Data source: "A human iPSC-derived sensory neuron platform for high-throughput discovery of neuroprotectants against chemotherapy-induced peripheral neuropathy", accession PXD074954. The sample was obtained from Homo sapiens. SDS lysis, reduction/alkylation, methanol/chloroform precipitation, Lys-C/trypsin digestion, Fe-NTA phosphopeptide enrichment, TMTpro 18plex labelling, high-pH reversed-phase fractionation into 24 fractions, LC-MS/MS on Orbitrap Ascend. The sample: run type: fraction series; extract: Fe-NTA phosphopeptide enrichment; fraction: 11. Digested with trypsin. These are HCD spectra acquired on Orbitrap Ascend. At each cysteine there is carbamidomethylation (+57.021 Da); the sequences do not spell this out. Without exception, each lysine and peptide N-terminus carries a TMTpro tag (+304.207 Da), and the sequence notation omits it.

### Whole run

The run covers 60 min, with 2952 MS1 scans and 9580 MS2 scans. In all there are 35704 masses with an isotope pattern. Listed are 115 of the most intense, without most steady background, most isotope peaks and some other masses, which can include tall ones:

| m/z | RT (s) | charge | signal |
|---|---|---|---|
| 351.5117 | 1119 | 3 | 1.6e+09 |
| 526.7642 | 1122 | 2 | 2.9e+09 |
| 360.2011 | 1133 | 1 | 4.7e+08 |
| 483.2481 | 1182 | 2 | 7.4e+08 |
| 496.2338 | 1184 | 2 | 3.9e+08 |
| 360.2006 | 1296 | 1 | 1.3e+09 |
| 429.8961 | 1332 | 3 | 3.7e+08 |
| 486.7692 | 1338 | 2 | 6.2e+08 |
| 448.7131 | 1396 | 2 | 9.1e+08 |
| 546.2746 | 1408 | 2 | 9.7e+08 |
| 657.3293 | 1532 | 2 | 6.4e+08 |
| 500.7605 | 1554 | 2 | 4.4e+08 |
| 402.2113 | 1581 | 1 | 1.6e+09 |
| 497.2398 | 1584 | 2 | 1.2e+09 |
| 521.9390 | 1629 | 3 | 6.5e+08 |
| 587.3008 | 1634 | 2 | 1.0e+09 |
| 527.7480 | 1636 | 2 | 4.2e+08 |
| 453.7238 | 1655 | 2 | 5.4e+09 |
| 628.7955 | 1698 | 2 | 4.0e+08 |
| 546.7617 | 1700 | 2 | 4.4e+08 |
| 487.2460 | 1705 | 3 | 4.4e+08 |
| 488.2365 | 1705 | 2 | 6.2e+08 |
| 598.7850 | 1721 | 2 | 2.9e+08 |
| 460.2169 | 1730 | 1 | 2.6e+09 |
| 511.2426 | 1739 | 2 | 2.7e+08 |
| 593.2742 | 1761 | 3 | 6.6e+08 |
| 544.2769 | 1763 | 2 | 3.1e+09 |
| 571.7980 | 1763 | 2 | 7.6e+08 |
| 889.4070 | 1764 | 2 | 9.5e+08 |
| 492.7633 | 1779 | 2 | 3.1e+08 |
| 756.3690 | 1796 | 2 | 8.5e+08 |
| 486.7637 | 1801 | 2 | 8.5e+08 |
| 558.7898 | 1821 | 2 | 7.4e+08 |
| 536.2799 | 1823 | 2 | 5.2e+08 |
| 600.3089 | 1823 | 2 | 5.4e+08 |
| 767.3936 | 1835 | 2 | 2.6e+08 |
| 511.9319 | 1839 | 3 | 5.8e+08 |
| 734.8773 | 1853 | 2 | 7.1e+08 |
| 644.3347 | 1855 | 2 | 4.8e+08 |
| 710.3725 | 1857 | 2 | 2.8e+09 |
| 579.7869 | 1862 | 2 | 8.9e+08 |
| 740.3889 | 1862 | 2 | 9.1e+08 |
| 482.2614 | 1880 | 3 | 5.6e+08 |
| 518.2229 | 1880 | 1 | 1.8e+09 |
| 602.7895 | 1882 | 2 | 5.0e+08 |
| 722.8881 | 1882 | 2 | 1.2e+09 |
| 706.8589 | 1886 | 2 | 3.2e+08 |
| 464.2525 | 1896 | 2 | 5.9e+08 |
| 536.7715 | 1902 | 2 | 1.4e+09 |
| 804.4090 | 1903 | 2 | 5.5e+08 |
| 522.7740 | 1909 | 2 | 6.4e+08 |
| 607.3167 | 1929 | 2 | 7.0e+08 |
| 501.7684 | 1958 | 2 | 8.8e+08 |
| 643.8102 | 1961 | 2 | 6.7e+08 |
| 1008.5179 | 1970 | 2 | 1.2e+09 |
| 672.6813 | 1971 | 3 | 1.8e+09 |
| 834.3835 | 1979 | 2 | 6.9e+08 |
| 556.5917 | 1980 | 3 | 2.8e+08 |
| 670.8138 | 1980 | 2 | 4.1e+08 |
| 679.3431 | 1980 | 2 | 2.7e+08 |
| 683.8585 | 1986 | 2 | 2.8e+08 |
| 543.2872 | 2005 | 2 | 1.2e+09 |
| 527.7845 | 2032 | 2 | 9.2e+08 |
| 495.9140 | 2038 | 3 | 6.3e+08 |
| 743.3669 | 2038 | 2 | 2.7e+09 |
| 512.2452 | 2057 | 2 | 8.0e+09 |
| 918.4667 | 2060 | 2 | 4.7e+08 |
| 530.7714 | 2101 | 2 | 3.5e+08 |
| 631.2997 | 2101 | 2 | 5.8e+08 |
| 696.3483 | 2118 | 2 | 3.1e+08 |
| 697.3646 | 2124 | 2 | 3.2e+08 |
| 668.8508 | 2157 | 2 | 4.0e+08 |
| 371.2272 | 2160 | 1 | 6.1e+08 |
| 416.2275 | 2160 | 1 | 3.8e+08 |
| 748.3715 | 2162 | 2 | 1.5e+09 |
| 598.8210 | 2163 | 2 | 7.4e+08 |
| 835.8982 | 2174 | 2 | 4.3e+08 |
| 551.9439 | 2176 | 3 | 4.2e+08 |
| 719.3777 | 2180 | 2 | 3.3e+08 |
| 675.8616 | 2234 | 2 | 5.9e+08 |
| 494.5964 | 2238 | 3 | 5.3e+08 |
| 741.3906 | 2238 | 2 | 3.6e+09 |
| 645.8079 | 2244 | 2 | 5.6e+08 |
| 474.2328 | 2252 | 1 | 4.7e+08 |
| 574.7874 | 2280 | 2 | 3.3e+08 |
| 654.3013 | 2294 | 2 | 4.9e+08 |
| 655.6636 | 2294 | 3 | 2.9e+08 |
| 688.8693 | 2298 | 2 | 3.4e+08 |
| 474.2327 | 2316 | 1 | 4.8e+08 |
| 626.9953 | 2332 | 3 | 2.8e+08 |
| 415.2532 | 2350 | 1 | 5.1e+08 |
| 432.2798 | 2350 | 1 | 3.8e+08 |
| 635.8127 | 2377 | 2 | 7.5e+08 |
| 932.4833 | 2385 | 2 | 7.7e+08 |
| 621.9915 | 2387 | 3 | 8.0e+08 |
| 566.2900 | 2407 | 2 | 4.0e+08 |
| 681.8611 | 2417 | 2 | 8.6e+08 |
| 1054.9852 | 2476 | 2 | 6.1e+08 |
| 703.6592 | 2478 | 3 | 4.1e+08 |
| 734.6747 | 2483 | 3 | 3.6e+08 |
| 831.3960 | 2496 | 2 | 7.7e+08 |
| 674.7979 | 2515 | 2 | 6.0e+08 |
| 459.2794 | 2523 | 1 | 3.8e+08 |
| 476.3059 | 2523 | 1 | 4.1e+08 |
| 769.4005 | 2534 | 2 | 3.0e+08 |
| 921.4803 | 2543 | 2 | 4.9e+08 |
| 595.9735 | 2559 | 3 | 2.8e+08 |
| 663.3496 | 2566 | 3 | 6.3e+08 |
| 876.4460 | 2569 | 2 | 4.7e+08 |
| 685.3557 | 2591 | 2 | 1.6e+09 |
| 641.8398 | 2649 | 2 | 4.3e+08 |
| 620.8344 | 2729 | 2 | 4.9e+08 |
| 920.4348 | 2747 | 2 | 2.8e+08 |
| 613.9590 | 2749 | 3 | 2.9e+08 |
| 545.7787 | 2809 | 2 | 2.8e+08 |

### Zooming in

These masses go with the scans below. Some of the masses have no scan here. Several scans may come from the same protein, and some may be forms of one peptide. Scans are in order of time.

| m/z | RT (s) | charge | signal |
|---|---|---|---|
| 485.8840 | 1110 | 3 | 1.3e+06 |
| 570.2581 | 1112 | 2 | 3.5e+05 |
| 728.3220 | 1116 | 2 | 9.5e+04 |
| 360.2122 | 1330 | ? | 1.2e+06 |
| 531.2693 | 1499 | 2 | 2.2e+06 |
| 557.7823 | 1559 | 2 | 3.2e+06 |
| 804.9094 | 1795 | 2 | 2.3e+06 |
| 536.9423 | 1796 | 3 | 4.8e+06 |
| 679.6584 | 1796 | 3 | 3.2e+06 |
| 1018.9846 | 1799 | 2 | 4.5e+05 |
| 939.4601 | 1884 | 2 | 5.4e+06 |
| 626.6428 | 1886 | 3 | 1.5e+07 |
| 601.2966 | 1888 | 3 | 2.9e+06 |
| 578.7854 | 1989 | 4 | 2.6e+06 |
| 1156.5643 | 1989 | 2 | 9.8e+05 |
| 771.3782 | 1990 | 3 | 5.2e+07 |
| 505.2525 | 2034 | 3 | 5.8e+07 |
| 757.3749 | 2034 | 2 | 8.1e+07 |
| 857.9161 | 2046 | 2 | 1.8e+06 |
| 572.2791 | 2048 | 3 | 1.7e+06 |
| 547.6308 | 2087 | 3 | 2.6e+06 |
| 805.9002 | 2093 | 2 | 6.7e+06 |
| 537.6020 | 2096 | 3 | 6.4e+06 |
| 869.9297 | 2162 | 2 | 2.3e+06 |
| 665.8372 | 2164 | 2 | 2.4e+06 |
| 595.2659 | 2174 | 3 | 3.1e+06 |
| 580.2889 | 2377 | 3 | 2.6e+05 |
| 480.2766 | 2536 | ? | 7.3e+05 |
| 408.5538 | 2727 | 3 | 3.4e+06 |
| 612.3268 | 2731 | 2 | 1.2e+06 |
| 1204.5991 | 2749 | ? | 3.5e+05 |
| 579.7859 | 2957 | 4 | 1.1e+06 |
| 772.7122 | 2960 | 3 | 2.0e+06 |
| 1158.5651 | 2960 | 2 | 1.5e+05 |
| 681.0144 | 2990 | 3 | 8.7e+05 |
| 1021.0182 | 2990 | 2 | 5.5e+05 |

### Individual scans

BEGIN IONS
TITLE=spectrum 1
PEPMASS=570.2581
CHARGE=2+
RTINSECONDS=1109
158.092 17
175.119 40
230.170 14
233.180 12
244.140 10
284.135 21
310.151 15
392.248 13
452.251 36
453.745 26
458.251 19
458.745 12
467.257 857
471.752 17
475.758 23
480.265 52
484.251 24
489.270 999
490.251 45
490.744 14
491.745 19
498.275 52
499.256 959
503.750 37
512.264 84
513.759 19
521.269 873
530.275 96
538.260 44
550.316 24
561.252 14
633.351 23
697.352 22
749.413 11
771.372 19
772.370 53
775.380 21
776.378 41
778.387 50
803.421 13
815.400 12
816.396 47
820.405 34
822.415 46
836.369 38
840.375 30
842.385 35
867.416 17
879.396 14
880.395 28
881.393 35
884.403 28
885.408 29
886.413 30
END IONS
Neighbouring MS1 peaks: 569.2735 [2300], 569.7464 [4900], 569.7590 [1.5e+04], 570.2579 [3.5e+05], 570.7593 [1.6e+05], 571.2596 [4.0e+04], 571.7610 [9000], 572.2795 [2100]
Explained peaks: y1-NH3 = 158.092; y1 = 175.119; y2-H3PO4 = 244.140; b1 = 392.248; prec-H3PO4++ = 521.269; prec-CH4SO++ = 538.260; b3 = 550.316; prec-H2O++ = 561.252; b4-CH4SO = 633.351; b4 = 697.352; b6-H3PO4 = 867.416
Sequence: STGM[Oxidation]TS[Phospho]R - 70%; else STGM[Oxidation]T[Phospho]SR - 10%
The peaks do not settle the modification site.
Protein: Caspase-3 (CASP3, P42574), if the peptide is right

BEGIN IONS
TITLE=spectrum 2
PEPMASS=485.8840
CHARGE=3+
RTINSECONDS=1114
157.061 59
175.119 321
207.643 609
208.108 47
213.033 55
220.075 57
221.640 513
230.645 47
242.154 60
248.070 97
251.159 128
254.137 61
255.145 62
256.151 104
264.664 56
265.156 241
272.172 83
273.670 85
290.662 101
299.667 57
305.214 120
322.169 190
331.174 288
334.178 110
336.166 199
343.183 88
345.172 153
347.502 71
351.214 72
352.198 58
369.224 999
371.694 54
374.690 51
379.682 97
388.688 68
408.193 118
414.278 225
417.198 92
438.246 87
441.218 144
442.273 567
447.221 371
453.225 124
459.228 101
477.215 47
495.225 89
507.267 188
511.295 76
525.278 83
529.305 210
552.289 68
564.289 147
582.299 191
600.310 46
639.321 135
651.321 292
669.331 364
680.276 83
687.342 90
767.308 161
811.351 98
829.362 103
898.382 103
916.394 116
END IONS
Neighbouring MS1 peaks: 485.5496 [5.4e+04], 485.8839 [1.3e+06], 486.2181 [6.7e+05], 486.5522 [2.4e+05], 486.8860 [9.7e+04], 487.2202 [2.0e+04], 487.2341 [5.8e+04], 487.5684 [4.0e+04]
Explained peaks: y1 = 175.119; int(SC-CO) = 220.075; b1++ = 221.640; int(SC) = 248.070; y2-NH3 = 255.145; b2-H2O++ = 256.151; b2++ = 265.156; y2 = 272.172; tag ion = 305.214; b3-H2O++ = 336.166; b3++ = 345.172; y3-H2O = 351.214; y3-NH3 = 352.198; y3 = 369.224; b4-H2O++ = 379.682; b4++ = 388.688; b5-H2O++ = 408.193; a1 = 414.278; b5++ = 417.198; y4-H3PO4 = 438.246; b1 = 442.273; prec-H3PO4+++ = 453.225; b7-H3PO4++ = 495.225; b2-H2O = 511.295; y5-H3PO4 = 525.278; b2 = 529.305; y6-H3PO4 = 582.299; y7-H3PO4 = 669.331; y6 = 680.276; y7 = 767.308; y8-H3PO4 = 829.362; y9-H3PO4 = 916.394
Sequence: HSCSGSS[Phospho]PPR - 95%
Protein: Serine/arginine repetitive matrix protein 2 (SRRM2, Q9UQ35)

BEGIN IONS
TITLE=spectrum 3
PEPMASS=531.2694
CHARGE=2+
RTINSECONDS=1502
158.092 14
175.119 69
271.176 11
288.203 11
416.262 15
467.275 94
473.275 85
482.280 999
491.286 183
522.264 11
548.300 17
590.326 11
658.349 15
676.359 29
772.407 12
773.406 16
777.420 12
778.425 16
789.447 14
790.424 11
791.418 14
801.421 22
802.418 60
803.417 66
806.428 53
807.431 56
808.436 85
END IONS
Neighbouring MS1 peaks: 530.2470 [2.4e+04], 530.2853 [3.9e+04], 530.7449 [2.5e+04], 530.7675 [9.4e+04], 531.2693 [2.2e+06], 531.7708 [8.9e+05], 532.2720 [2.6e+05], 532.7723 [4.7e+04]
Explained peaks: y1-NH3 = 158.092; y1 = 175.119; y2-NH3 = 271.176; y2 = 288.203; y4 = 416.262; prec-H3PO4++ = 482.280; prec-H2O++ = 522.264; b3-H3PO4 = 548.300; y6 = 590.326; b5-H3PO4 = 676.359; b6-H3PO4 = 789.447
Sequence: S[Phospho]SSGALR - 80%
Protein: DNA (cytosine-5)-methyltransferase 1 (DNMT1, P26358), if the peptide is right

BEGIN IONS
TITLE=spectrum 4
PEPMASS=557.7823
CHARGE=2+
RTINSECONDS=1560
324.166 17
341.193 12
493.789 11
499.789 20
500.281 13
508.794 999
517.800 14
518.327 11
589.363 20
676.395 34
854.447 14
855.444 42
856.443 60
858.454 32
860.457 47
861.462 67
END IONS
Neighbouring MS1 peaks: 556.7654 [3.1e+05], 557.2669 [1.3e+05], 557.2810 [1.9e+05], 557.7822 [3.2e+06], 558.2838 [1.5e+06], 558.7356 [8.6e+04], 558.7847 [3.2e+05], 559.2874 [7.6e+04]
Explained peaks: y3-H3PO4 = 341.193; prec-H3PO4++ = 508.794; b2 = 518.327; b3 = 589.363; b4 = 676.395
Sequence: NVASPS[Phospho]R - 85%; else NVAS[Phospho]PSR - 5%
The peaks do not settle the modification site.
Protein: Dynamin-like GTPase OPA1, mitochondrial (OPA1, O60313)

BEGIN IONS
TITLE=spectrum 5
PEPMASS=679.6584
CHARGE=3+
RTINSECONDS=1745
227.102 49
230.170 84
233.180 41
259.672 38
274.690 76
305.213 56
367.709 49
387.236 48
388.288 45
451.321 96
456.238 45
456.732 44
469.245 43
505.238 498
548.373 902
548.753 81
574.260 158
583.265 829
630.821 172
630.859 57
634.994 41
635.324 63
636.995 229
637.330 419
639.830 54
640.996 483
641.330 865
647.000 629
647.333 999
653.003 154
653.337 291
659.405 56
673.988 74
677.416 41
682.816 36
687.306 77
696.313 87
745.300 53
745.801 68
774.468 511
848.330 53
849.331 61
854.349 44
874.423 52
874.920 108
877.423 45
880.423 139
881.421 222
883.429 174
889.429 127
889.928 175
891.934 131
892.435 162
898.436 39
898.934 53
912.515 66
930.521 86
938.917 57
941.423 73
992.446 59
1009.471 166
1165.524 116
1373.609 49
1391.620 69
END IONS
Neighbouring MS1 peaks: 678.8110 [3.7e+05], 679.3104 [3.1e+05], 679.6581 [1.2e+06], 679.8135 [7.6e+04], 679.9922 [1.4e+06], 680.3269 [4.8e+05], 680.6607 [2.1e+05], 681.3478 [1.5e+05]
Explained peaks: int(PE) = 227.102; b2++ = 259.672; y2++ = 274.690; tag ion = 305.213; b4++ = 367.709; y1 = 451.321; b6++ = 505.238; y2 = 548.373; b7++ = 548.753; b8-H3PO4++ = 583.265; prec-H3PO4+++ = 647.000; prec-H3PO4+++ isotope = 647.333; y3-H2O = 659.405; prec-NH3+++ = 673.988; y3 = 677.416; b10-H3PO4++ = 696.313; b10++ = 745.300; b10++ isotope = 745.801; y4 = 774.468; b5-NH3 = 877.423; y6-H3PO4 = 930.521; b6-NH3 = 992.446; b6 = 1009.471; b8-H3PO4 = 1165.524; b10-H3PO4 = 1391.620
Sequence: GRSECDSS[Phospho]PEPK - 98%
Protein: Serine/arginine repetitive matrix protein 2 (SRRM2, Q9UQ35)

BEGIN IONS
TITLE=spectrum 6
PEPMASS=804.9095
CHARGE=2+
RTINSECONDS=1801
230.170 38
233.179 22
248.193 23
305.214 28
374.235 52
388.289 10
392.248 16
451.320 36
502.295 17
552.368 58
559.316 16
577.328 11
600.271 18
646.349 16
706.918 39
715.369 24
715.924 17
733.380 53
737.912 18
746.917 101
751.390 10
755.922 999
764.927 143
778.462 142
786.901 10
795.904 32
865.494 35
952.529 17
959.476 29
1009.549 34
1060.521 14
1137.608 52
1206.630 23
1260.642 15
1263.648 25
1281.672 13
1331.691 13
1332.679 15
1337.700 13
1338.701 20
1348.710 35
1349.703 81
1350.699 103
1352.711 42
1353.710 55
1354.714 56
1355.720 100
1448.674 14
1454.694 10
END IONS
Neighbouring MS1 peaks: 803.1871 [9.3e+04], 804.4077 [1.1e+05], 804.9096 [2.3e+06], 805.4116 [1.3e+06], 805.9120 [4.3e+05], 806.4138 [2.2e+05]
Explained peaks: tag ion = 305.214; y1 = 451.320; b3-H3PO4 = 502.295; y2 = 552.368; b4-H3PO4 = 559.316; b3 = 600.271; b5-H3PO4 = 646.349; b6-H3PO4 = 733.380; prec-H3PO4++ = 755.922; y4 = 778.462; prec-H2O++ = 795.904; y5 = 865.494; y6 = 952.529; b8-H3PO4 = 959.476; y7 = 1009.549; b9-H3PO4 = 1060.521; y9 = 1137.608
Sequence: S[Phospho]GAGSSPETK - 99%
Protein: Serine/arginine repetitive matrix protein 2 (SRRM2, Q9UQ35)

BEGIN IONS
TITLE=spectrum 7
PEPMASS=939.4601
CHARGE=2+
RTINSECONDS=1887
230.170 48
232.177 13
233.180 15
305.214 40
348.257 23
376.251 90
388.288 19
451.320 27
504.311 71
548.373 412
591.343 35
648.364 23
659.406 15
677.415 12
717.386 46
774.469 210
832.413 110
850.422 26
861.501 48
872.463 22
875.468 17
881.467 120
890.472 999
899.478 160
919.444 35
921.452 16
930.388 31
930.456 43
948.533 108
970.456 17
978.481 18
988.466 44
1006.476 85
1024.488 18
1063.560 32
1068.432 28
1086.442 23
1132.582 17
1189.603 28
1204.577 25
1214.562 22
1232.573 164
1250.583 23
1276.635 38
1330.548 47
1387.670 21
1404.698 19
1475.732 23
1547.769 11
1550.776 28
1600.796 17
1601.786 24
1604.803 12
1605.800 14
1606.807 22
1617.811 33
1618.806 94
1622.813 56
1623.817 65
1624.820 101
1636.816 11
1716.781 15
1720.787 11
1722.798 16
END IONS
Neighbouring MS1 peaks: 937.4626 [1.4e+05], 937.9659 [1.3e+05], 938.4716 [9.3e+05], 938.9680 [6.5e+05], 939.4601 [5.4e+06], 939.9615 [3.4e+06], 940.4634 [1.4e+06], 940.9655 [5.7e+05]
Explained peaks: tag ion = 305.214; a1 = 348.257; b1 = 376.251; y1 = 451.320; b2 = 504.311; y2 = 548.373; b3 = 591.343; b4 = 648.364; y3-H2O = 659.406; y3 = 677.415; b5-H3PO4 = 717.386; y4 = 774.469; b6-H3PO4 = 832.413; y5 = 861.501; prec-H3PO4++ = 890.472; b7-H3PO4 = 919.444; b6 = 930.388; prec-H2O++ = 930.456; y6 = 948.533; b8-H3PO4 = 1006.476; y7 = 1063.560; b8-H2O = 1086.442; y8-H3PO4 = 1132.582; y9-H3PO4 = 1189.603; b10-H3PO4 = 1232.573; y10-H3PO4 = 1276.635; b10 = 1330.548; y11-H3PO4 = 1404.698
Sequence: AQSGS[Phospho]DSSPEPK - 99%
Protein: Serine/arginine repetitive matrix protein 2 (SRRM2, Q9UQ35)

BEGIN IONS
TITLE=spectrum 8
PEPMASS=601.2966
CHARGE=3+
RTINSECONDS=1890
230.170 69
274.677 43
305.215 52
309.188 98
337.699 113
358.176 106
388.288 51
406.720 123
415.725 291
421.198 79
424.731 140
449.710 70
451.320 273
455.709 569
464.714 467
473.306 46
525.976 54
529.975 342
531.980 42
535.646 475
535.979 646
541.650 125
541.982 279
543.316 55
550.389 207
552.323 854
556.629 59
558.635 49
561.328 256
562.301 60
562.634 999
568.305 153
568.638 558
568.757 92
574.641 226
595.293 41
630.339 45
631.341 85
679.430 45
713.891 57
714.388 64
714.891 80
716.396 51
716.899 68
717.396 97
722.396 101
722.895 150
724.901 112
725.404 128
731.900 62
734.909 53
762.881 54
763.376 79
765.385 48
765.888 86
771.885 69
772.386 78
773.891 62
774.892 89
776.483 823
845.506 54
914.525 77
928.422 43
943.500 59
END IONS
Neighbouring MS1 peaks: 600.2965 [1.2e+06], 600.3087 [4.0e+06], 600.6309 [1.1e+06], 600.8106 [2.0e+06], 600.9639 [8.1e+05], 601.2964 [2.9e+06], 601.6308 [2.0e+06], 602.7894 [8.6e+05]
Explained peaks: b2++ = 274.677; tag ion = 305.215; b3-H3PO4++ = 309.188; b4-H3PO4++ = 337.699; b3++ = 358.176; b5-H2O++ = 421.198; y1 = 451.320; b6-H3PO4++ = 464.714; y2 = 550.389; prec-H3PO4+++ = 568.638; prec-H2O+++ = 595.293; y3 = 679.430; y4 = 776.483; y5-H3PO4 = 845.506; b6-H3PO4 = 928.422
Sequence: SRS[Phospho]GSS[Phospho]PEVK - 40%; else SRS[Phospho]GS[Phospho]SPEVK - 40%; else S[Phospho]RSGSS[Phospho]PEVK - 10%; else S[Phospho]RSGS[Phospho]SPEVK - 5%
The peaks do not settle the modification site.
Protein: Serine/arginine repetitive matrix protein 2 (SRRM2, Q9UQ35)

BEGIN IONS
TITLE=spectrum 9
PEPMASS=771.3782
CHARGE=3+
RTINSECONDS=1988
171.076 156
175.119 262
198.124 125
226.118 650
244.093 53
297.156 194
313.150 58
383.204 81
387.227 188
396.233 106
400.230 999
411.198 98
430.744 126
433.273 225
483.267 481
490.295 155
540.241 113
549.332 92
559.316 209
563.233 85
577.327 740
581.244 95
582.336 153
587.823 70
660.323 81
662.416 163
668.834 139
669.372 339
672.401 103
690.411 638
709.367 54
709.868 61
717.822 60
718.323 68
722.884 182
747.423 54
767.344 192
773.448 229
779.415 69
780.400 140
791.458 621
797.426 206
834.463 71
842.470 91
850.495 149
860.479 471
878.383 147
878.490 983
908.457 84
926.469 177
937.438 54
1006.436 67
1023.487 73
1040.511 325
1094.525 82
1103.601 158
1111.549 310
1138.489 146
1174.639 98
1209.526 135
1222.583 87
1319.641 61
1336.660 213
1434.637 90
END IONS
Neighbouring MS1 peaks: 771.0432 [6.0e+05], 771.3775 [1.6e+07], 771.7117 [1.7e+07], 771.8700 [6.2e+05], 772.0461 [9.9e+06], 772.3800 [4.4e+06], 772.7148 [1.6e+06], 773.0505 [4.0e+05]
Explained peaks: y1 = 175.119; int(PQ-CO) = 198.124; int(PQ) = 226.118; int(NE) = 244.093; int(PQA) = 297.156; int(SPQ) = 313.150; y3-NH3 = 383.204; y3 = 400.230; int(PQAN) = 411.198; b1 = 433.273; y4-H3PO4 = 483.267; b2 = 490.295; int(PQANE) = 540.241; a3 = 549.332; b3-H2O = 559.316; y4-H2O = 563.233; b3 = 577.327; y4 = 581.244; y5-H3PO4 = 582.336; a4 = 662.416; y12-H3PO4++ = 668.834; y6-H3PO4 = 669.372; b4-H2O = 672.401; b4 = 690.411; y12++ = 717.822; y12++ isotope = 718.323; y6 = 767.344; b5-H2O = 773.448; b5 = 791.458; y7-H3PO4 = 797.426; a6 = 850.495; b6-H2O = 860.479; y7-NH3 = 878.383; b6 = 878.490; y8-H3PO4 = 926.469; y8-H2O = 1006.436; y9-H3PO4 = 1040.511; b8 = 1103.601; y10-H3PO4 = 1111.549; y9 = 1138.489; b9 = 1174.639; y10 = 1209.526; y12-H3PO4 = 1336.660; y12 = 1434.637
Sequence: QGSITSPQANEQSVT[Phospho]PQR - 99%
Protein: Serine/arginine repetitive matrix protein 2 (SRRM2, Q9UQ35)

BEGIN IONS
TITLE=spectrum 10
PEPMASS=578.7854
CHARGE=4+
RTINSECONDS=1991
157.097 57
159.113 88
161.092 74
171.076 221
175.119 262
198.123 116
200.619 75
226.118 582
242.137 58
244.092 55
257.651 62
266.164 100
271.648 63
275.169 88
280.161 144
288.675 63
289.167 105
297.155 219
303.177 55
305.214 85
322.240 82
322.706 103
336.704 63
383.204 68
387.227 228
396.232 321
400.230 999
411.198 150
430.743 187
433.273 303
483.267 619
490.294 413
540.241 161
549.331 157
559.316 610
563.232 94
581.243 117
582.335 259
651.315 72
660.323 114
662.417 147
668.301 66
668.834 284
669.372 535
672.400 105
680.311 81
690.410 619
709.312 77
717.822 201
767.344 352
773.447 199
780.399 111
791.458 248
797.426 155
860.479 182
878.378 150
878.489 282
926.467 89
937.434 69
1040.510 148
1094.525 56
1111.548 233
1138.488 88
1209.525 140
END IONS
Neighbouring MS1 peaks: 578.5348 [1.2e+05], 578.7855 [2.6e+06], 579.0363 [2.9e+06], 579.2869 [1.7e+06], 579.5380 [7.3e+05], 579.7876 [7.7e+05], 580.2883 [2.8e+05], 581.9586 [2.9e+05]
The same neutral mass as scan 9, in a different charge state and at about the same time. Recurring here: scan 9's b6, y1, y3, y4, y6, y9, y10 and y12++.
Explained peaks: y1 = 175.119; int(PQ-CO) = 198.123; y3++ = 200.619; int(PQ) = 226.118; y4-H3PO4++ = 242.137; int(NE) = 244.092; int(PQA) = 297.155; y2 = 303.177; tag ion = 305.214; y3-NH3 = 383.204; y3 = 400.230; int(PQAN) = 411.198; b1 = 433.273; y4-H3PO4 = 483.267; b2 = 490.294; int(PQANE) = 540.241; a3 = 549.331; b3-H2O = 559.316; y4-H2O = 563.232; y4 = 581.243; y5-H3PO4 = 582.335; a4 = 662.417; int(PQANEQ) = 668.301; y12-H3PO4++ = 668.834; y6-H3PO4 = 669.372; b4-H2O = 672.400; y5 = 680.311; b4 = 690.410; y12-NH3++ = 709.312; y12++ = 717.822; y6 = 767.344; b5-H2O = 773.447; b5 = 791.458; y7-H3PO4 = 797.426; b6-H2O = 860.479; y7-NH3 = 878.378; b6 = 878.489; y8-H3PO4 = 926.467; y9-H3PO4 = 1040.510; y10-H3PO4 = 1111.548; y9 = 1138.488; y10 = 1209.525
Sequence: QGSITSPQANEQSVT[Phospho]PQR - 99%
Protein: Serine/arginine repetitive matrix protein 2 (SRRM2, Q9UQ35)

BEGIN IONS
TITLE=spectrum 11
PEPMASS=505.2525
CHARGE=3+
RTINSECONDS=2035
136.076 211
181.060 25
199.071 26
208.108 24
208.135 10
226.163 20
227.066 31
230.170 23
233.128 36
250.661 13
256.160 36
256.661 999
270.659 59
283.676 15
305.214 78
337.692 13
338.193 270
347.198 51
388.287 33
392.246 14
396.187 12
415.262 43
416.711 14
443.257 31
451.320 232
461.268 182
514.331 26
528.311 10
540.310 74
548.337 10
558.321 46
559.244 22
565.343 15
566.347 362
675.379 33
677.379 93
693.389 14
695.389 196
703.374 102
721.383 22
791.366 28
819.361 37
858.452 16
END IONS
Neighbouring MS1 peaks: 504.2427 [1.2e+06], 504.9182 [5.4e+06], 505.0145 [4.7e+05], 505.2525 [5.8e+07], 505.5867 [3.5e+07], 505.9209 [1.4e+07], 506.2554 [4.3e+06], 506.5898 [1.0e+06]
Explained peaks: immonium Y = 136.076; y1++ = 226.163; y2++ = 283.676; tag ion = 305.214; b1 = 392.246; y1 = 451.320; b2-H3PO4 = 461.268; y2-H2O = 548.337; b3-H3PO4 = 558.321; b2 = 559.244; y2 = 566.347; y3-H2O = 677.379; y3 = 695.389; b4-H3PO4 = 721.383; a4 = 791.366; b4 = 819.361; y4 = 858.452
Sequence: SS[Phospho]PYEDK - 98%
Protein: Serine/arginine repetitive matrix protein 2 (SRRM2, Q9UQ35)

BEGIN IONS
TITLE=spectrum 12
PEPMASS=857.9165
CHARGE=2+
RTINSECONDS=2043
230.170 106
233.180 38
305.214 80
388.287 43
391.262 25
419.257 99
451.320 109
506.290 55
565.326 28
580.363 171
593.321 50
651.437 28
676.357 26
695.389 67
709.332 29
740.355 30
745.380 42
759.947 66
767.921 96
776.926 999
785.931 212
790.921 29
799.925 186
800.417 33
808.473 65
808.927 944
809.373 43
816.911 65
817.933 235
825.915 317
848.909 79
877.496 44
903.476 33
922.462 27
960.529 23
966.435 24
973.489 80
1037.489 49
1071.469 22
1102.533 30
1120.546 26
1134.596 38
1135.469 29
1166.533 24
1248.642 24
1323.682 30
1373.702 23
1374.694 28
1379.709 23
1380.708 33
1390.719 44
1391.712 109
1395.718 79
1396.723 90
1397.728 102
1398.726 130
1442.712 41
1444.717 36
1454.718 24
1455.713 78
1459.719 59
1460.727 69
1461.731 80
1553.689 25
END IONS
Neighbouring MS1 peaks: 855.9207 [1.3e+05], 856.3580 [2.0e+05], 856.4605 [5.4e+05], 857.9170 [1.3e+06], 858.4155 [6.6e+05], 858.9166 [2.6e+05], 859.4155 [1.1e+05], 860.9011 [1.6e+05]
Explained peaks: tag ion = 305.214; a1 = 391.262; b1 = 419.257; y1 = 451.320; b2 = 506.290; a3 = 565.326; y2 = 580.363; b3 = 593.321; b4-CH4SO = 676.357; y3 = 695.389; b4 = 740.355; y4 = 808.473; prec-H3PO4++ = 808.927; b5-H3PO4 = 809.373; prec-CH4SO++ = 825.915; prec-H2O++ = 848.909; y5-H3PO4 = 877.496; b6-H3PO4 = 922.462; b7-H3PO4 = 1037.489; b7-CH4SO = 1071.469; b7 = 1135.469; b8-H3PO4 = 1166.533
Sequence: NSSM[Oxidation]S[Phospho]LDEK - 98%
Protein: Neuron navigator 2 (NAV2, Q8IVL1)

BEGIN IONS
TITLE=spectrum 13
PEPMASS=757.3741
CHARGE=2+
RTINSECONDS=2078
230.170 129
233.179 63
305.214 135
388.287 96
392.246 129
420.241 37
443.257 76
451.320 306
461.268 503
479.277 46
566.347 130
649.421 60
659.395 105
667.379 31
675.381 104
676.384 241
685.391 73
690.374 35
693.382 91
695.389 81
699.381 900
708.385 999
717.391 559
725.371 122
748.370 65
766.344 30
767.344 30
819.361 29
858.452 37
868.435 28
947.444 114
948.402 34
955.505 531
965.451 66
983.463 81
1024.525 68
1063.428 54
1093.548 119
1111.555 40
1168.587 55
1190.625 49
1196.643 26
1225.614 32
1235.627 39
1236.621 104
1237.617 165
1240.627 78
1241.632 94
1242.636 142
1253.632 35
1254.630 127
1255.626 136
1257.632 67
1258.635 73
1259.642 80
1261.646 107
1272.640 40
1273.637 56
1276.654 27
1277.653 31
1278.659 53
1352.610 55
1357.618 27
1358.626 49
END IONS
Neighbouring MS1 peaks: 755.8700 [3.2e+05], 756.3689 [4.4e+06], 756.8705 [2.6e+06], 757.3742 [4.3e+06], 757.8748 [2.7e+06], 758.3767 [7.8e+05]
Same neutral mass as scan 11, at another charge. Shared peaks include scan 11's b1, b4, y1, y2, y3 and y4.
Explained peaks: tag ion = 305.214; b1 = 392.246; y1 = 451.320; b2-H3PO4 = 461.268; y2 = 566.347; y3 = 695.389; prec-H3PO4++ = 708.385; prec-H2O++ = 748.370; b4 = 819.361; y4 = 858.452; b5 = 948.402; y5 = 955.505; b6-H3PO4 = 965.451; y6-H3PO4 = 1024.525; b6 = 1063.428
Sequence: SS[Phospho]PYEDK - 99%
Protein: Serine/arginine repetitive matrix protein 2 (SRRM2, Q9UQ35)

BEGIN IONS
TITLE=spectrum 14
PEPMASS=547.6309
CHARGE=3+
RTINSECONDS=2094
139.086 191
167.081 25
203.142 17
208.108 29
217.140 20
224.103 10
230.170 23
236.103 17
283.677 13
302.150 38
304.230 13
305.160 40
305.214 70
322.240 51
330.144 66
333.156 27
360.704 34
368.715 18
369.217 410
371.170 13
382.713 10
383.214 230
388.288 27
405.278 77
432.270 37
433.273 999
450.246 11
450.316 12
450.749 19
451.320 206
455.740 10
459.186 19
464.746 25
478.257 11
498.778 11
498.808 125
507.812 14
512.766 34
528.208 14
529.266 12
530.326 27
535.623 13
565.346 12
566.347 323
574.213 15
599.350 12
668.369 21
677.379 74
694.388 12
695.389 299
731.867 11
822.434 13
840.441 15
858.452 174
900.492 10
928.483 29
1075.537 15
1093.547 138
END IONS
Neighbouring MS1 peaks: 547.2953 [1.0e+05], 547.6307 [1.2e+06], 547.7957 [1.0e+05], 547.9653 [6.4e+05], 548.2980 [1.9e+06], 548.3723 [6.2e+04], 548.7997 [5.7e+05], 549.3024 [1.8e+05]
Against scan 11, this peptide measures about 127.14 Da heavier. Recurring here: scan 11's y1, y2, y2++, y3 and y4.
Explained peaks: int(S[Dehydrated]P-CO) = 139.086; int(S[Dehydrated]P) = 167.081; y2++ = 283.677; tag ion = 305.214; int(S[Dehydrated]PY) = 330.144; a1 = 405.278; b1 = 433.273; y1 = 451.320; int(S[Dehydrated]PYE) = 459.186; y5++ = 478.257; y6++ = 512.766; b2 = 530.326; y2 = 566.347; b3-H2O = 599.350; b4-H2O = 668.369; y3-H2O = 677.379; y3 = 695.389; y4-H2O = 840.441; y4 = 858.452; b6-H2O = 928.483; b7 = 1075.537; y7-H2O = 1093.547
Sequence: QPSS[Dehydrated]PYEDK - 60%; else QPS[Dehydrated]SPYEDK - 30%
The peaks do not settle the modification site.
Protein: Serine/arginine repetitive matrix protein 2 (SRRM2, Q9UQ35)

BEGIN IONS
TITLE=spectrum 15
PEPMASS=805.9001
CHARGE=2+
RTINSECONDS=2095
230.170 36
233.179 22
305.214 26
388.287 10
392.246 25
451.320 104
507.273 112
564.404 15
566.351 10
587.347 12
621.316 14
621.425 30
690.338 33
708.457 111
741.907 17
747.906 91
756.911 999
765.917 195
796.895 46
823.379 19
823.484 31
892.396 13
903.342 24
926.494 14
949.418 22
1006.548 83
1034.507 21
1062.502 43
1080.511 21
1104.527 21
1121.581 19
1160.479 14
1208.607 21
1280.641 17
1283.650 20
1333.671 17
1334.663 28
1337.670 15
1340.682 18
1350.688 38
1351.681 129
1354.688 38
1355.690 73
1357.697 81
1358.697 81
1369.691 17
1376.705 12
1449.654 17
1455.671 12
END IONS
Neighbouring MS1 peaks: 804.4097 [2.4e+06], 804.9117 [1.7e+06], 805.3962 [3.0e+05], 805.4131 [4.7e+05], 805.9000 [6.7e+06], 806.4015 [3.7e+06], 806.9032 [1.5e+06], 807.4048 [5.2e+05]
Explained peaks: tag ion = 305.214; b1 = 392.246; y1 = 451.320; b2 = 507.273; y2 = 564.404; b4 = 621.316; y3 = 621.425; b5-H3PO4 = 690.338; y4 = 708.457; prec-H3PO4++ = 756.911; prec-H2O++ = 796.895; y5 = 823.484; b7-H3PO4 = 892.396; b6 = 903.342; b8-H3PO4 = 949.418; y8-H3PO4 = 1006.548; b9-H3PO4 = 1062.502; y8 = 1104.527; y9-H3PO4 = 1121.581; b9 = 1160.479
Sequence: SDGGS[Phospho]DSGIK - 99%
Protein: Neuron navigator 2 (NAV2, Q8IVL1)

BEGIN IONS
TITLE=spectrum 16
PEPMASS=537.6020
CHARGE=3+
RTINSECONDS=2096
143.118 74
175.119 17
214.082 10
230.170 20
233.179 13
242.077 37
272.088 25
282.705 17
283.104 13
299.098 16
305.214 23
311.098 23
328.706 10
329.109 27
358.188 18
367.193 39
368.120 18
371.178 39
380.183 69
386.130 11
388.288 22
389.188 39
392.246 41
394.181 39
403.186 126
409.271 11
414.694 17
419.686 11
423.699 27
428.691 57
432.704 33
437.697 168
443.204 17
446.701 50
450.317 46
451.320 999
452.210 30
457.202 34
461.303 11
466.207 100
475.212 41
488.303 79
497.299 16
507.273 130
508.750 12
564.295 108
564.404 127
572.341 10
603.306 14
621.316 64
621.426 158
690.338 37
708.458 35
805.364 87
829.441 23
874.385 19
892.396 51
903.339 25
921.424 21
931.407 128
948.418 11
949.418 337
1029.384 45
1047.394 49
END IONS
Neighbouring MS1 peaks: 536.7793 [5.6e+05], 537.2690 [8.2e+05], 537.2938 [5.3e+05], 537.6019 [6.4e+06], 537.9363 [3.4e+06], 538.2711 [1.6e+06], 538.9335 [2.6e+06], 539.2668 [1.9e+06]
The same neutral mass as scan 15, in a different charge state and at about the same time. Recurring here: that scan's b1, b2, b4, b6, y1, y2, y3 and y4.
Explained peaks: y2++ = 282.705; tag ion = 305.214; b1 = 392.246; y1 = 451.320; b2 = 507.273; b3 = 564.295; y2 = 564.404; b4-H2O = 603.306; b4 = 621.316; y3 = 621.426; b5-H3PO4 = 690.338; y4 = 708.458; b6-H3PO4 = 805.364; b7-H3PO4 = 892.396; b6 = 903.339; b8-H3PO4 = 949.418; b8-H2O = 1029.384; b8 = 1047.394
Sequence: SDGGS[Phospho]DSGIK - 99%
Protein: Neuron navigator 2 (NAV2, Q8IVL1)

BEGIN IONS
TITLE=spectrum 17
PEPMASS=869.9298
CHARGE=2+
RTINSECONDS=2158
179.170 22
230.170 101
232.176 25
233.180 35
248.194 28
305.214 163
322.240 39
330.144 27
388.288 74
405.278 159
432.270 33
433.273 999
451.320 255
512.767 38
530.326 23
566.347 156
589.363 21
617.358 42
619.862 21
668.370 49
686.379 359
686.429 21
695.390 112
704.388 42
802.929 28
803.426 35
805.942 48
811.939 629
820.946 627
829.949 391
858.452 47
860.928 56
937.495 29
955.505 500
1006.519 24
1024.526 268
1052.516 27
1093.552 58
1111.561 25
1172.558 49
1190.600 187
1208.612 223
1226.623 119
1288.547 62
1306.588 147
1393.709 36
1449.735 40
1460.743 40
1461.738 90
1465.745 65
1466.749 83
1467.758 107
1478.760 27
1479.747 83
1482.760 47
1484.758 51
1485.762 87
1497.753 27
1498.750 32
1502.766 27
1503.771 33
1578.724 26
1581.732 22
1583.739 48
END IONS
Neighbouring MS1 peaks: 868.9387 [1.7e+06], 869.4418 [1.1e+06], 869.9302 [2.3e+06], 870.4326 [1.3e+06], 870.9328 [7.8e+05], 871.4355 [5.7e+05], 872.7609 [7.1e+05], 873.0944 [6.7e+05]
Compared with scan 11, the neutral mass is about 225.11 Da heavier. The peaks in common include that scan's y1, y2, y3 and y4. Moved by the same mass: that scan's b1 to 617.358 (b3 here).
Explained peaks: tag ion = 305.214; a1 = 405.278; b1 = 433.273; y1 = 451.320; y6-H3PO4++ = 512.767; b2 = 530.326; y2 = 566.347; a3 = 589.363; b3 = 617.358; b4-H3PO4 = 686.379; y3 = 695.390; prec-H3PO4++ = 820.946; y4 = 858.452; prec-H2O++ = 860.928; y5-H2O = 937.495; y5 = 955.505; y6-H3PO4 = 1024.526; y7-H3PO4 = 1111.561; y8-H3PO4 = 1208.612; b8 = 1288.547; y8 = 1306.588
Sequence: QPSS[Phospho]PYEDK - 99%
Protein: Serine/arginine repetitive matrix protein 2 (SRRM2, Q9UQ35)

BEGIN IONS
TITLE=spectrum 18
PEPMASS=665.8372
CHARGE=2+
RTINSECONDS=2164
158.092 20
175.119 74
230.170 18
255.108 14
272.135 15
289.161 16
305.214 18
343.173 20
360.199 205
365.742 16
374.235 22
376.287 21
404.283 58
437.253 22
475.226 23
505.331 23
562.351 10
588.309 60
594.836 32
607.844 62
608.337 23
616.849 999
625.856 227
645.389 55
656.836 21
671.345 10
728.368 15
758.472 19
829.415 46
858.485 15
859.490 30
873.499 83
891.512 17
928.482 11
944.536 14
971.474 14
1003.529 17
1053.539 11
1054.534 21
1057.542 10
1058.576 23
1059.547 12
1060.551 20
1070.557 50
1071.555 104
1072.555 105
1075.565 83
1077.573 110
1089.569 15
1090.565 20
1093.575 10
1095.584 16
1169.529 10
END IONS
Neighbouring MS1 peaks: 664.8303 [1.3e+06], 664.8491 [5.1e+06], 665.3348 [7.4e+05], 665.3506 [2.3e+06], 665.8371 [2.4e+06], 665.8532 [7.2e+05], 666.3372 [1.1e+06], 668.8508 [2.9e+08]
Explained peaks: y1-NH3 = 158.092; y1 = 175.119; y2-NH3 = 272.135; y2 = 289.161; tag ion = 305.214; y3-NH3 = 343.173; y3 = 360.199; a1 = 376.287; b1 = 404.283; y4 = 475.226; b2 = 505.331; b3 = 562.351; y5 = 588.309; prec-H3PO4++ = 616.849; b4-H3PO4 = 645.389; prec-H2O++ = 656.836; y6-H3PO4 = 671.345; y7-H3PO4 = 728.368; b5-H3PO4 = 758.472; y8-H3PO4 = 829.415; b6-H3PO4 = 873.499; b7-H3PO4 = 944.536; b6 = 971.474; b8-H3PO4 = 1058.576
Sequence: VTGT[Phospho]LDANR - 99%
Protein: Fascin (FSCN1, Q16658)

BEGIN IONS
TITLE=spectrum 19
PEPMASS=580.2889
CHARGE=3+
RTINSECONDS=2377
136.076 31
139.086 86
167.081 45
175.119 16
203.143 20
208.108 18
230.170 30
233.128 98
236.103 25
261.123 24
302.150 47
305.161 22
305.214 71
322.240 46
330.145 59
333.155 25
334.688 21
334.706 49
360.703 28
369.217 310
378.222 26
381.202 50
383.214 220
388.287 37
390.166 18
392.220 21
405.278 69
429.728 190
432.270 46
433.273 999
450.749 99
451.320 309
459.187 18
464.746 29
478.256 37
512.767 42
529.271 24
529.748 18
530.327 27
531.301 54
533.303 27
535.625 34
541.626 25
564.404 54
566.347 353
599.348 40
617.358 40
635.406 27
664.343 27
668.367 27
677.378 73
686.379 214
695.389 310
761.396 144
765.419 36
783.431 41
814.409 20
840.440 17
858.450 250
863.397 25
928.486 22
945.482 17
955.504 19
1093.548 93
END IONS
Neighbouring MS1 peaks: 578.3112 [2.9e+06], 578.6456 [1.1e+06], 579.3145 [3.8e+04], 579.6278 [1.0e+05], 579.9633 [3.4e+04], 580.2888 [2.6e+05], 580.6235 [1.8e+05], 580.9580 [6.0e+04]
The same neutral mass as scan 17, in a different charge state, but 4 min later. Recurring here: scan 17's b1, b2, b3, y1, y2, y3, y4 and y5.
Explained peaks: immonium Y = 136.076; int(PY-CO) = 233.128; int(PY) = 261.123; tag ion = 305.214; int(PYE) = 390.166; a1 = 405.278; y4++ = 429.728; b1 = 433.273; y1 = 451.320; y5++ = 478.256; y6-H3PO4++ = 512.767; b2 = 530.327; y2 = 566.347; b3-H2O = 599.348; b3 = 617.358; y3-H2O = 677.378; b4-H3PO4 = 686.379; y3 = 695.389; b5-H3PO4 = 783.431; y4-H2O = 840.440; y4 = 858.450; b5-H2O = 863.397; y5 = 955.504
Sequence: QPSS[Phospho]PYEDK - 98%
Protein: Serine/arginine repetitive matrix protein 2 (SRRM2, Q9UQ35)

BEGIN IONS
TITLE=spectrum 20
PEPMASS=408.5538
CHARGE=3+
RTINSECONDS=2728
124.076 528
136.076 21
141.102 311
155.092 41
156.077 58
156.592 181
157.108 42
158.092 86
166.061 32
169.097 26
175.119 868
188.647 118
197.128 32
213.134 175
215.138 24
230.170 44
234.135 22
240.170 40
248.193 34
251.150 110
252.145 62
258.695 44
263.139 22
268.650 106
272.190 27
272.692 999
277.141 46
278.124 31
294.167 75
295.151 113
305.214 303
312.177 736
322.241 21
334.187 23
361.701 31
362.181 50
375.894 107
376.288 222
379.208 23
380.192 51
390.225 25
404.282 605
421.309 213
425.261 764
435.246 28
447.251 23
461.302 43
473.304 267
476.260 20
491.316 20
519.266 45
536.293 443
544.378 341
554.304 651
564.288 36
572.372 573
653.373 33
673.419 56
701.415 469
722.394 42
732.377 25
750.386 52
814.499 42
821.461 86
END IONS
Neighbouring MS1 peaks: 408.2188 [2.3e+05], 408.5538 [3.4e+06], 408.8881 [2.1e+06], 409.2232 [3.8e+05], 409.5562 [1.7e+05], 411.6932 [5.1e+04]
Explained peaks: y2++ = 156.592; y1-H2O = 157.108; y1-NH3 = 158.092; y1 = 175.119; y3++ = 213.134; int(LH) = 251.150; y4-H2O++ = 268.650; y2-H2O = 294.167; y2-NH3 = 295.151; tag ion = 305.214; y2 = 312.177; y6-H3PO4++ = 361.701; int(ELH-H2O) = 362.181; prec-H3PO4+++ = 375.894; a1 = 376.288; int(ELH) = 380.192; b1 = 404.282; y3 = 425.261; b2-H3PO4 = 473.304; y4-H2O = 536.293; y4 = 554.304; b3-H3PO4 = 572.372; y5 = 653.373; b4-H3PO4 = 701.415; y6-H3PO4 = 722.394; b5-H3PO4 = 814.499
Sequence: VS[Phospho]VELHR - 99%
Protein: Cadherin EGF LAG seven-pass G-type receptor 1 (CELSR1, Q9NYQ6)

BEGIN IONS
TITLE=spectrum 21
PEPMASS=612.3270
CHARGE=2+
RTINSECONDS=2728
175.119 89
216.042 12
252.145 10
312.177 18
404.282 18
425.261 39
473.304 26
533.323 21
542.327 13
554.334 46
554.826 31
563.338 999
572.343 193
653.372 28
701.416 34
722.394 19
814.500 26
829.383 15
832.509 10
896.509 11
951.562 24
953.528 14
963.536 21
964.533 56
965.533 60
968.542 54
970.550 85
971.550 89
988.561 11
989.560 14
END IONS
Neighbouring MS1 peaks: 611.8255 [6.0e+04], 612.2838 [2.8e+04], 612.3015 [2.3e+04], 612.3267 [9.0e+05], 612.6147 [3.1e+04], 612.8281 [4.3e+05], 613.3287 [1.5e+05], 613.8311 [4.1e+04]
Same neutral mass as scan 20, in a different charge state and at about the same time. Recurring here: that scan's b1, y1, y2, y3 and y5.
Explained peaks: y1 = 175.119; y2 = 312.177; b1 = 404.282; y3 = 425.261; b2-H3PO4 = 473.304; prec-H3PO4++ = 563.338; y5 = 653.372; b4-H3PO4 = 701.416; y6-H3PO4 = 722.394; b5-H3PO4 = 814.500; b6-H3PO4 = 951.562
Sequence: VS[Phospho]VELHR - 99%
Protein: Cadherin EGF LAG seven-pass G-type receptor 1 (CELSR1, Q9NYQ6)

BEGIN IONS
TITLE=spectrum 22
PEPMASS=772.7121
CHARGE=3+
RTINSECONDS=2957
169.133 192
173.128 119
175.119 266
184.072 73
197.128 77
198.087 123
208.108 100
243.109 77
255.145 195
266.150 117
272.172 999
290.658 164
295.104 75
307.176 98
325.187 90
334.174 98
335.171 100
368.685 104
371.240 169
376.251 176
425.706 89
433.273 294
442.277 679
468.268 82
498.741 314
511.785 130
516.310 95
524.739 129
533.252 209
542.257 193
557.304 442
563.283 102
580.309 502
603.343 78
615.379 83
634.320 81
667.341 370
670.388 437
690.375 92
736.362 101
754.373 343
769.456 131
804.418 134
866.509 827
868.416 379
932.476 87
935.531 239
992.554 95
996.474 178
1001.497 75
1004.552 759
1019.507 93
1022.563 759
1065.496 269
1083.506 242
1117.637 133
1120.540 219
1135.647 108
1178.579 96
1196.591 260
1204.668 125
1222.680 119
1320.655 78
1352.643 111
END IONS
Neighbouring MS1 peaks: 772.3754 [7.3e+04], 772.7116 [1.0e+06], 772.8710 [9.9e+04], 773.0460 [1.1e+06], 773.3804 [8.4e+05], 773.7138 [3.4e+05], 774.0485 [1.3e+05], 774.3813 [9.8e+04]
Explained peaks: int(PV-CO) = 169.133; y1 = 175.119; int(PV) = 197.128; int(NQ) = 243.109; y2-NH3 = 255.145; y2 = 272.172; y3 = 371.240; b1 = 376.251; b2 = 433.273; y4 = 442.277; y9-H3PO4++ = 468.268; y10-H3PO4++ = 511.785; b3-CH4SO = 516.310; y5 = 557.304; b3 = 580.309; b4-CH4SO = 603.343; b4 = 667.341; y6 = 670.388; b5-CH4SO = 690.375; b5-H2O = 736.362; b5 = 754.373; y7 = 769.456; b6-CH4SO = 804.418; y8 = 866.509; b6 = 868.416; b7-CH4SO = 932.476; y9-H3PO4 = 935.531; b7 = 996.474; b8-CH4SO = 1019.507; y10-H3PO4 = 1022.563; b8-H2O = 1065.496; b8 = 1083.506; y10 = 1120.540; y11-H3PO4 = 1135.647; b9-H2O = 1178.579; b9 = 1196.591; y12-H3PO4 = 1222.680; y12 = 1320.655; b11-H3PO4 = 1352.643
Sequence: AGM[Oxidation]SSNQSISS[Phospho]PVLDAVPR - 99%
Protein: Serine/arginine repetitive matrix protein 2 (SRRM2, Q9UQ35)

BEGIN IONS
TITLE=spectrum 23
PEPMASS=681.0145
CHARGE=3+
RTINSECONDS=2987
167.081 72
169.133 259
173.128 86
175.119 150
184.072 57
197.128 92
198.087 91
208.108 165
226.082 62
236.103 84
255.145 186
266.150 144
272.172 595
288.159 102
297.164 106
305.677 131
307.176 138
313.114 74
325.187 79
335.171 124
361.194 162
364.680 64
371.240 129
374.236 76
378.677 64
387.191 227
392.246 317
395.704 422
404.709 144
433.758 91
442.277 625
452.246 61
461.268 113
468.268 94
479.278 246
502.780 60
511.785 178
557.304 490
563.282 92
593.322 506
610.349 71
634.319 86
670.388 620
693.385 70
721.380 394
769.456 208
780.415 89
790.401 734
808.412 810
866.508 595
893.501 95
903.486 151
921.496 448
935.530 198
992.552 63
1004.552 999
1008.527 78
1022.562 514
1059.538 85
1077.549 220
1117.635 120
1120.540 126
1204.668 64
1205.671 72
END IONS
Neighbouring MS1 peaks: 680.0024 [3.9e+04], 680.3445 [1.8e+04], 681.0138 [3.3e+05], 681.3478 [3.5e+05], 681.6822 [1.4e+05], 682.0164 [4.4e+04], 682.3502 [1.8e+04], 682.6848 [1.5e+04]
Compared with scan 22, the neutral mass is about 275.09 Da lighter. The peaks in common include scan 22's y2, y3, y4, y5, y6, y7, y8 and y10. Shifted by that mass: scan 22's b4 to 392.246 (b1 here), b5 to 479.278 (b2 here), b6 to 593.322 (b3 here), b7 to 721.380 (b4 here), b8 to 808.412 (b5 here).
Explained peaks: int(PV-CO) = 169.133; y1 = 175.119; int(PV) = 197.128; y2-NH3 = 255.145; y2 = 272.172; y3 = 371.240; b1 = 392.246; y8++ = 433.758; y4 = 442.277; b2-H2O = 461.268; y9-H3PO4++ = 468.268; b2 = 479.278; y10-H3PO4++ = 511.785; y5 = 557.304; b3 = 593.322; y6 = 670.388; a4 = 693.385; b4 = 721.380; y7 = 769.456; a5 = 780.415; b5-H2O = 790.401; b5 = 808.412; y8 = 866.508; a6 = 893.501; b6-H2O = 903.486; b6 = 921.496; y9-H3PO4 = 935.530; b7 = 1008.527; y10-H3PO4 = 1022.562; b8-H3PO4 = 1077.549; y10 = 1120.540
Sequence: SSNQSISS[Phospho]PVLDAVPR - 99%
Protein: Serine/arginine repetitive matrix protein 2 (SRRM2, Q9UQ35)

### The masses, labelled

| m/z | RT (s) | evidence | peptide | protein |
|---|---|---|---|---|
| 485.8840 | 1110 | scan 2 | HSCSGSS[Phospho]PPR | SRRM2 |
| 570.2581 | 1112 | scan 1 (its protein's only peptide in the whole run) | STGM[Oxidation]TS[Phospho]R (uncertain) | CASP3, if the peptide is right (rests on one peptide) |
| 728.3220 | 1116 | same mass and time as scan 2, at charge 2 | HSCSGSS[Phospho]PPR | SRRM2 |
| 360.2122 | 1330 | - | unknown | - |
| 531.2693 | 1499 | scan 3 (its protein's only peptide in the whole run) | S[Phospho]SSGALR (uncertain) | DNMT1, if the peptide is right (rests on one peptide) |
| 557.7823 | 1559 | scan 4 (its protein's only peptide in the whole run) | NVASPS[Phospho]R (site uncertain) | OPA1 (rests on one peptide) |
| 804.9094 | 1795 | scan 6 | S[Phospho]GAGSSPETK | SRRM2 |
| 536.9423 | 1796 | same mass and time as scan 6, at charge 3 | S[Phospho]GAGSSPETK | SRRM2 |
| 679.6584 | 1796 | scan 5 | GRSECDSS[Phospho]PEPK | SRRM2 |
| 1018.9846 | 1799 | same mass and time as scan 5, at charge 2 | GRSECDSS[Phospho]PEPK | SRRM2 |
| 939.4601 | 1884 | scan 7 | AQSGS[Phospho]DSSPEPK | SRRM2 |
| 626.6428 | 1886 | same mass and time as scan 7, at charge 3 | AQSGS[Phospho]DSSPEPK | SRRM2 |
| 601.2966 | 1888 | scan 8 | SRS[Phospho]GSS[Phospho]PEVK (site uncertain) | SRRM2 |
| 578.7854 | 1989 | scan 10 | QGSITSPQANEQSVT[Phospho]PQR | SRRM2 |
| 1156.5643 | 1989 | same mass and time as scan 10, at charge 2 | QGSITSPQANEQSVT[Phospho]PQR | SRRM2 |
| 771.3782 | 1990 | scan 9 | QGSITSPQANEQSVT[Phospho]PQR | SRRM2 |
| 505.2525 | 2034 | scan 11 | SS[Phospho]PYEDK | SRRM2 |
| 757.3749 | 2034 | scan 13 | SS[Phospho]PYEDK | SRRM2 |
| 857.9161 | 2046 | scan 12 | NSSM[Oxidation]S[Phospho]LDEK | NAV2 |
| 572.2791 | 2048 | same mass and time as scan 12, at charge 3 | NSSM[Oxidation]S[Phospho]LDEK | NAV2 |
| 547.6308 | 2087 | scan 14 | QPSS[Dehydrated]PYEDK (site uncertain) | SRRM2 |
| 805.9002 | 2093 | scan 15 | SDGGS[Phospho]DSGIK | NAV2 |
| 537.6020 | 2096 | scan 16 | SDGGS[Phospho]DSGIK | NAV2 |
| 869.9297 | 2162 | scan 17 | QPSS[Phospho]PYEDK | SRRM2 |
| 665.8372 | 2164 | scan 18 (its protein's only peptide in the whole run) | VTGT[Phospho]LDANR | FSCN1 (rests on one peptide) |
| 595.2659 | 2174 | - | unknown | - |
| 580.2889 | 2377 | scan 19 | QPSS[Phospho]PYEDK | SRRM2 |
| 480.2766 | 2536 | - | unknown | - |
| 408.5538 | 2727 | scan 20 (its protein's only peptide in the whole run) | VS[Phospho]VELHR | CELSR1 (rests on one peptide) |
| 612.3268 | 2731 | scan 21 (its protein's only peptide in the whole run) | VS[Phospho]VELHR | CELSR1 (rests on one peptide) |
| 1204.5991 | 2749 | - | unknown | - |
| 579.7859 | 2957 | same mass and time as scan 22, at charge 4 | AGM[Oxidation]SSNQSISS[Phospho]PVLDAVPR | SRRM2 |
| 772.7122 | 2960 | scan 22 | AGM[Oxidation]SSNQSISS[Phospho]PVLDAVPR | SRRM2 |
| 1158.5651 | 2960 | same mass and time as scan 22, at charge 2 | AGM[Oxidation]SSNQSISS[Phospho]PVLDAVPR | SRRM2 |
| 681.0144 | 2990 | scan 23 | SSNQSISS[Phospho]PVLDAVPR | SRRM2 |
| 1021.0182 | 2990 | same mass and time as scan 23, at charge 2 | SSNQSISS[Phospho]PVLDAVPR | SRRM2 |

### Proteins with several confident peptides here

- Scans 2, 5, 6, 7, 8, 9, 10, 11, 13, 14, 17, 19, 22 and 23: 10 peptides of Serine/arginine repetitive matrix protein 2 (SRRM2, Q9UQ35). These scans cover residues 330-338, 852-869, 889-898, 1214-1223, 1394-1412, 1476-1487, 1596-1605 and 1614-1625 of its 2752 residues.
- Scans 12, 15 and 16: 2 peptides of Neuron navigator 2 (NAV2, Q8IVL1). These scans cover residues 1015-1024 and 1609-1617 of its 2488 residues.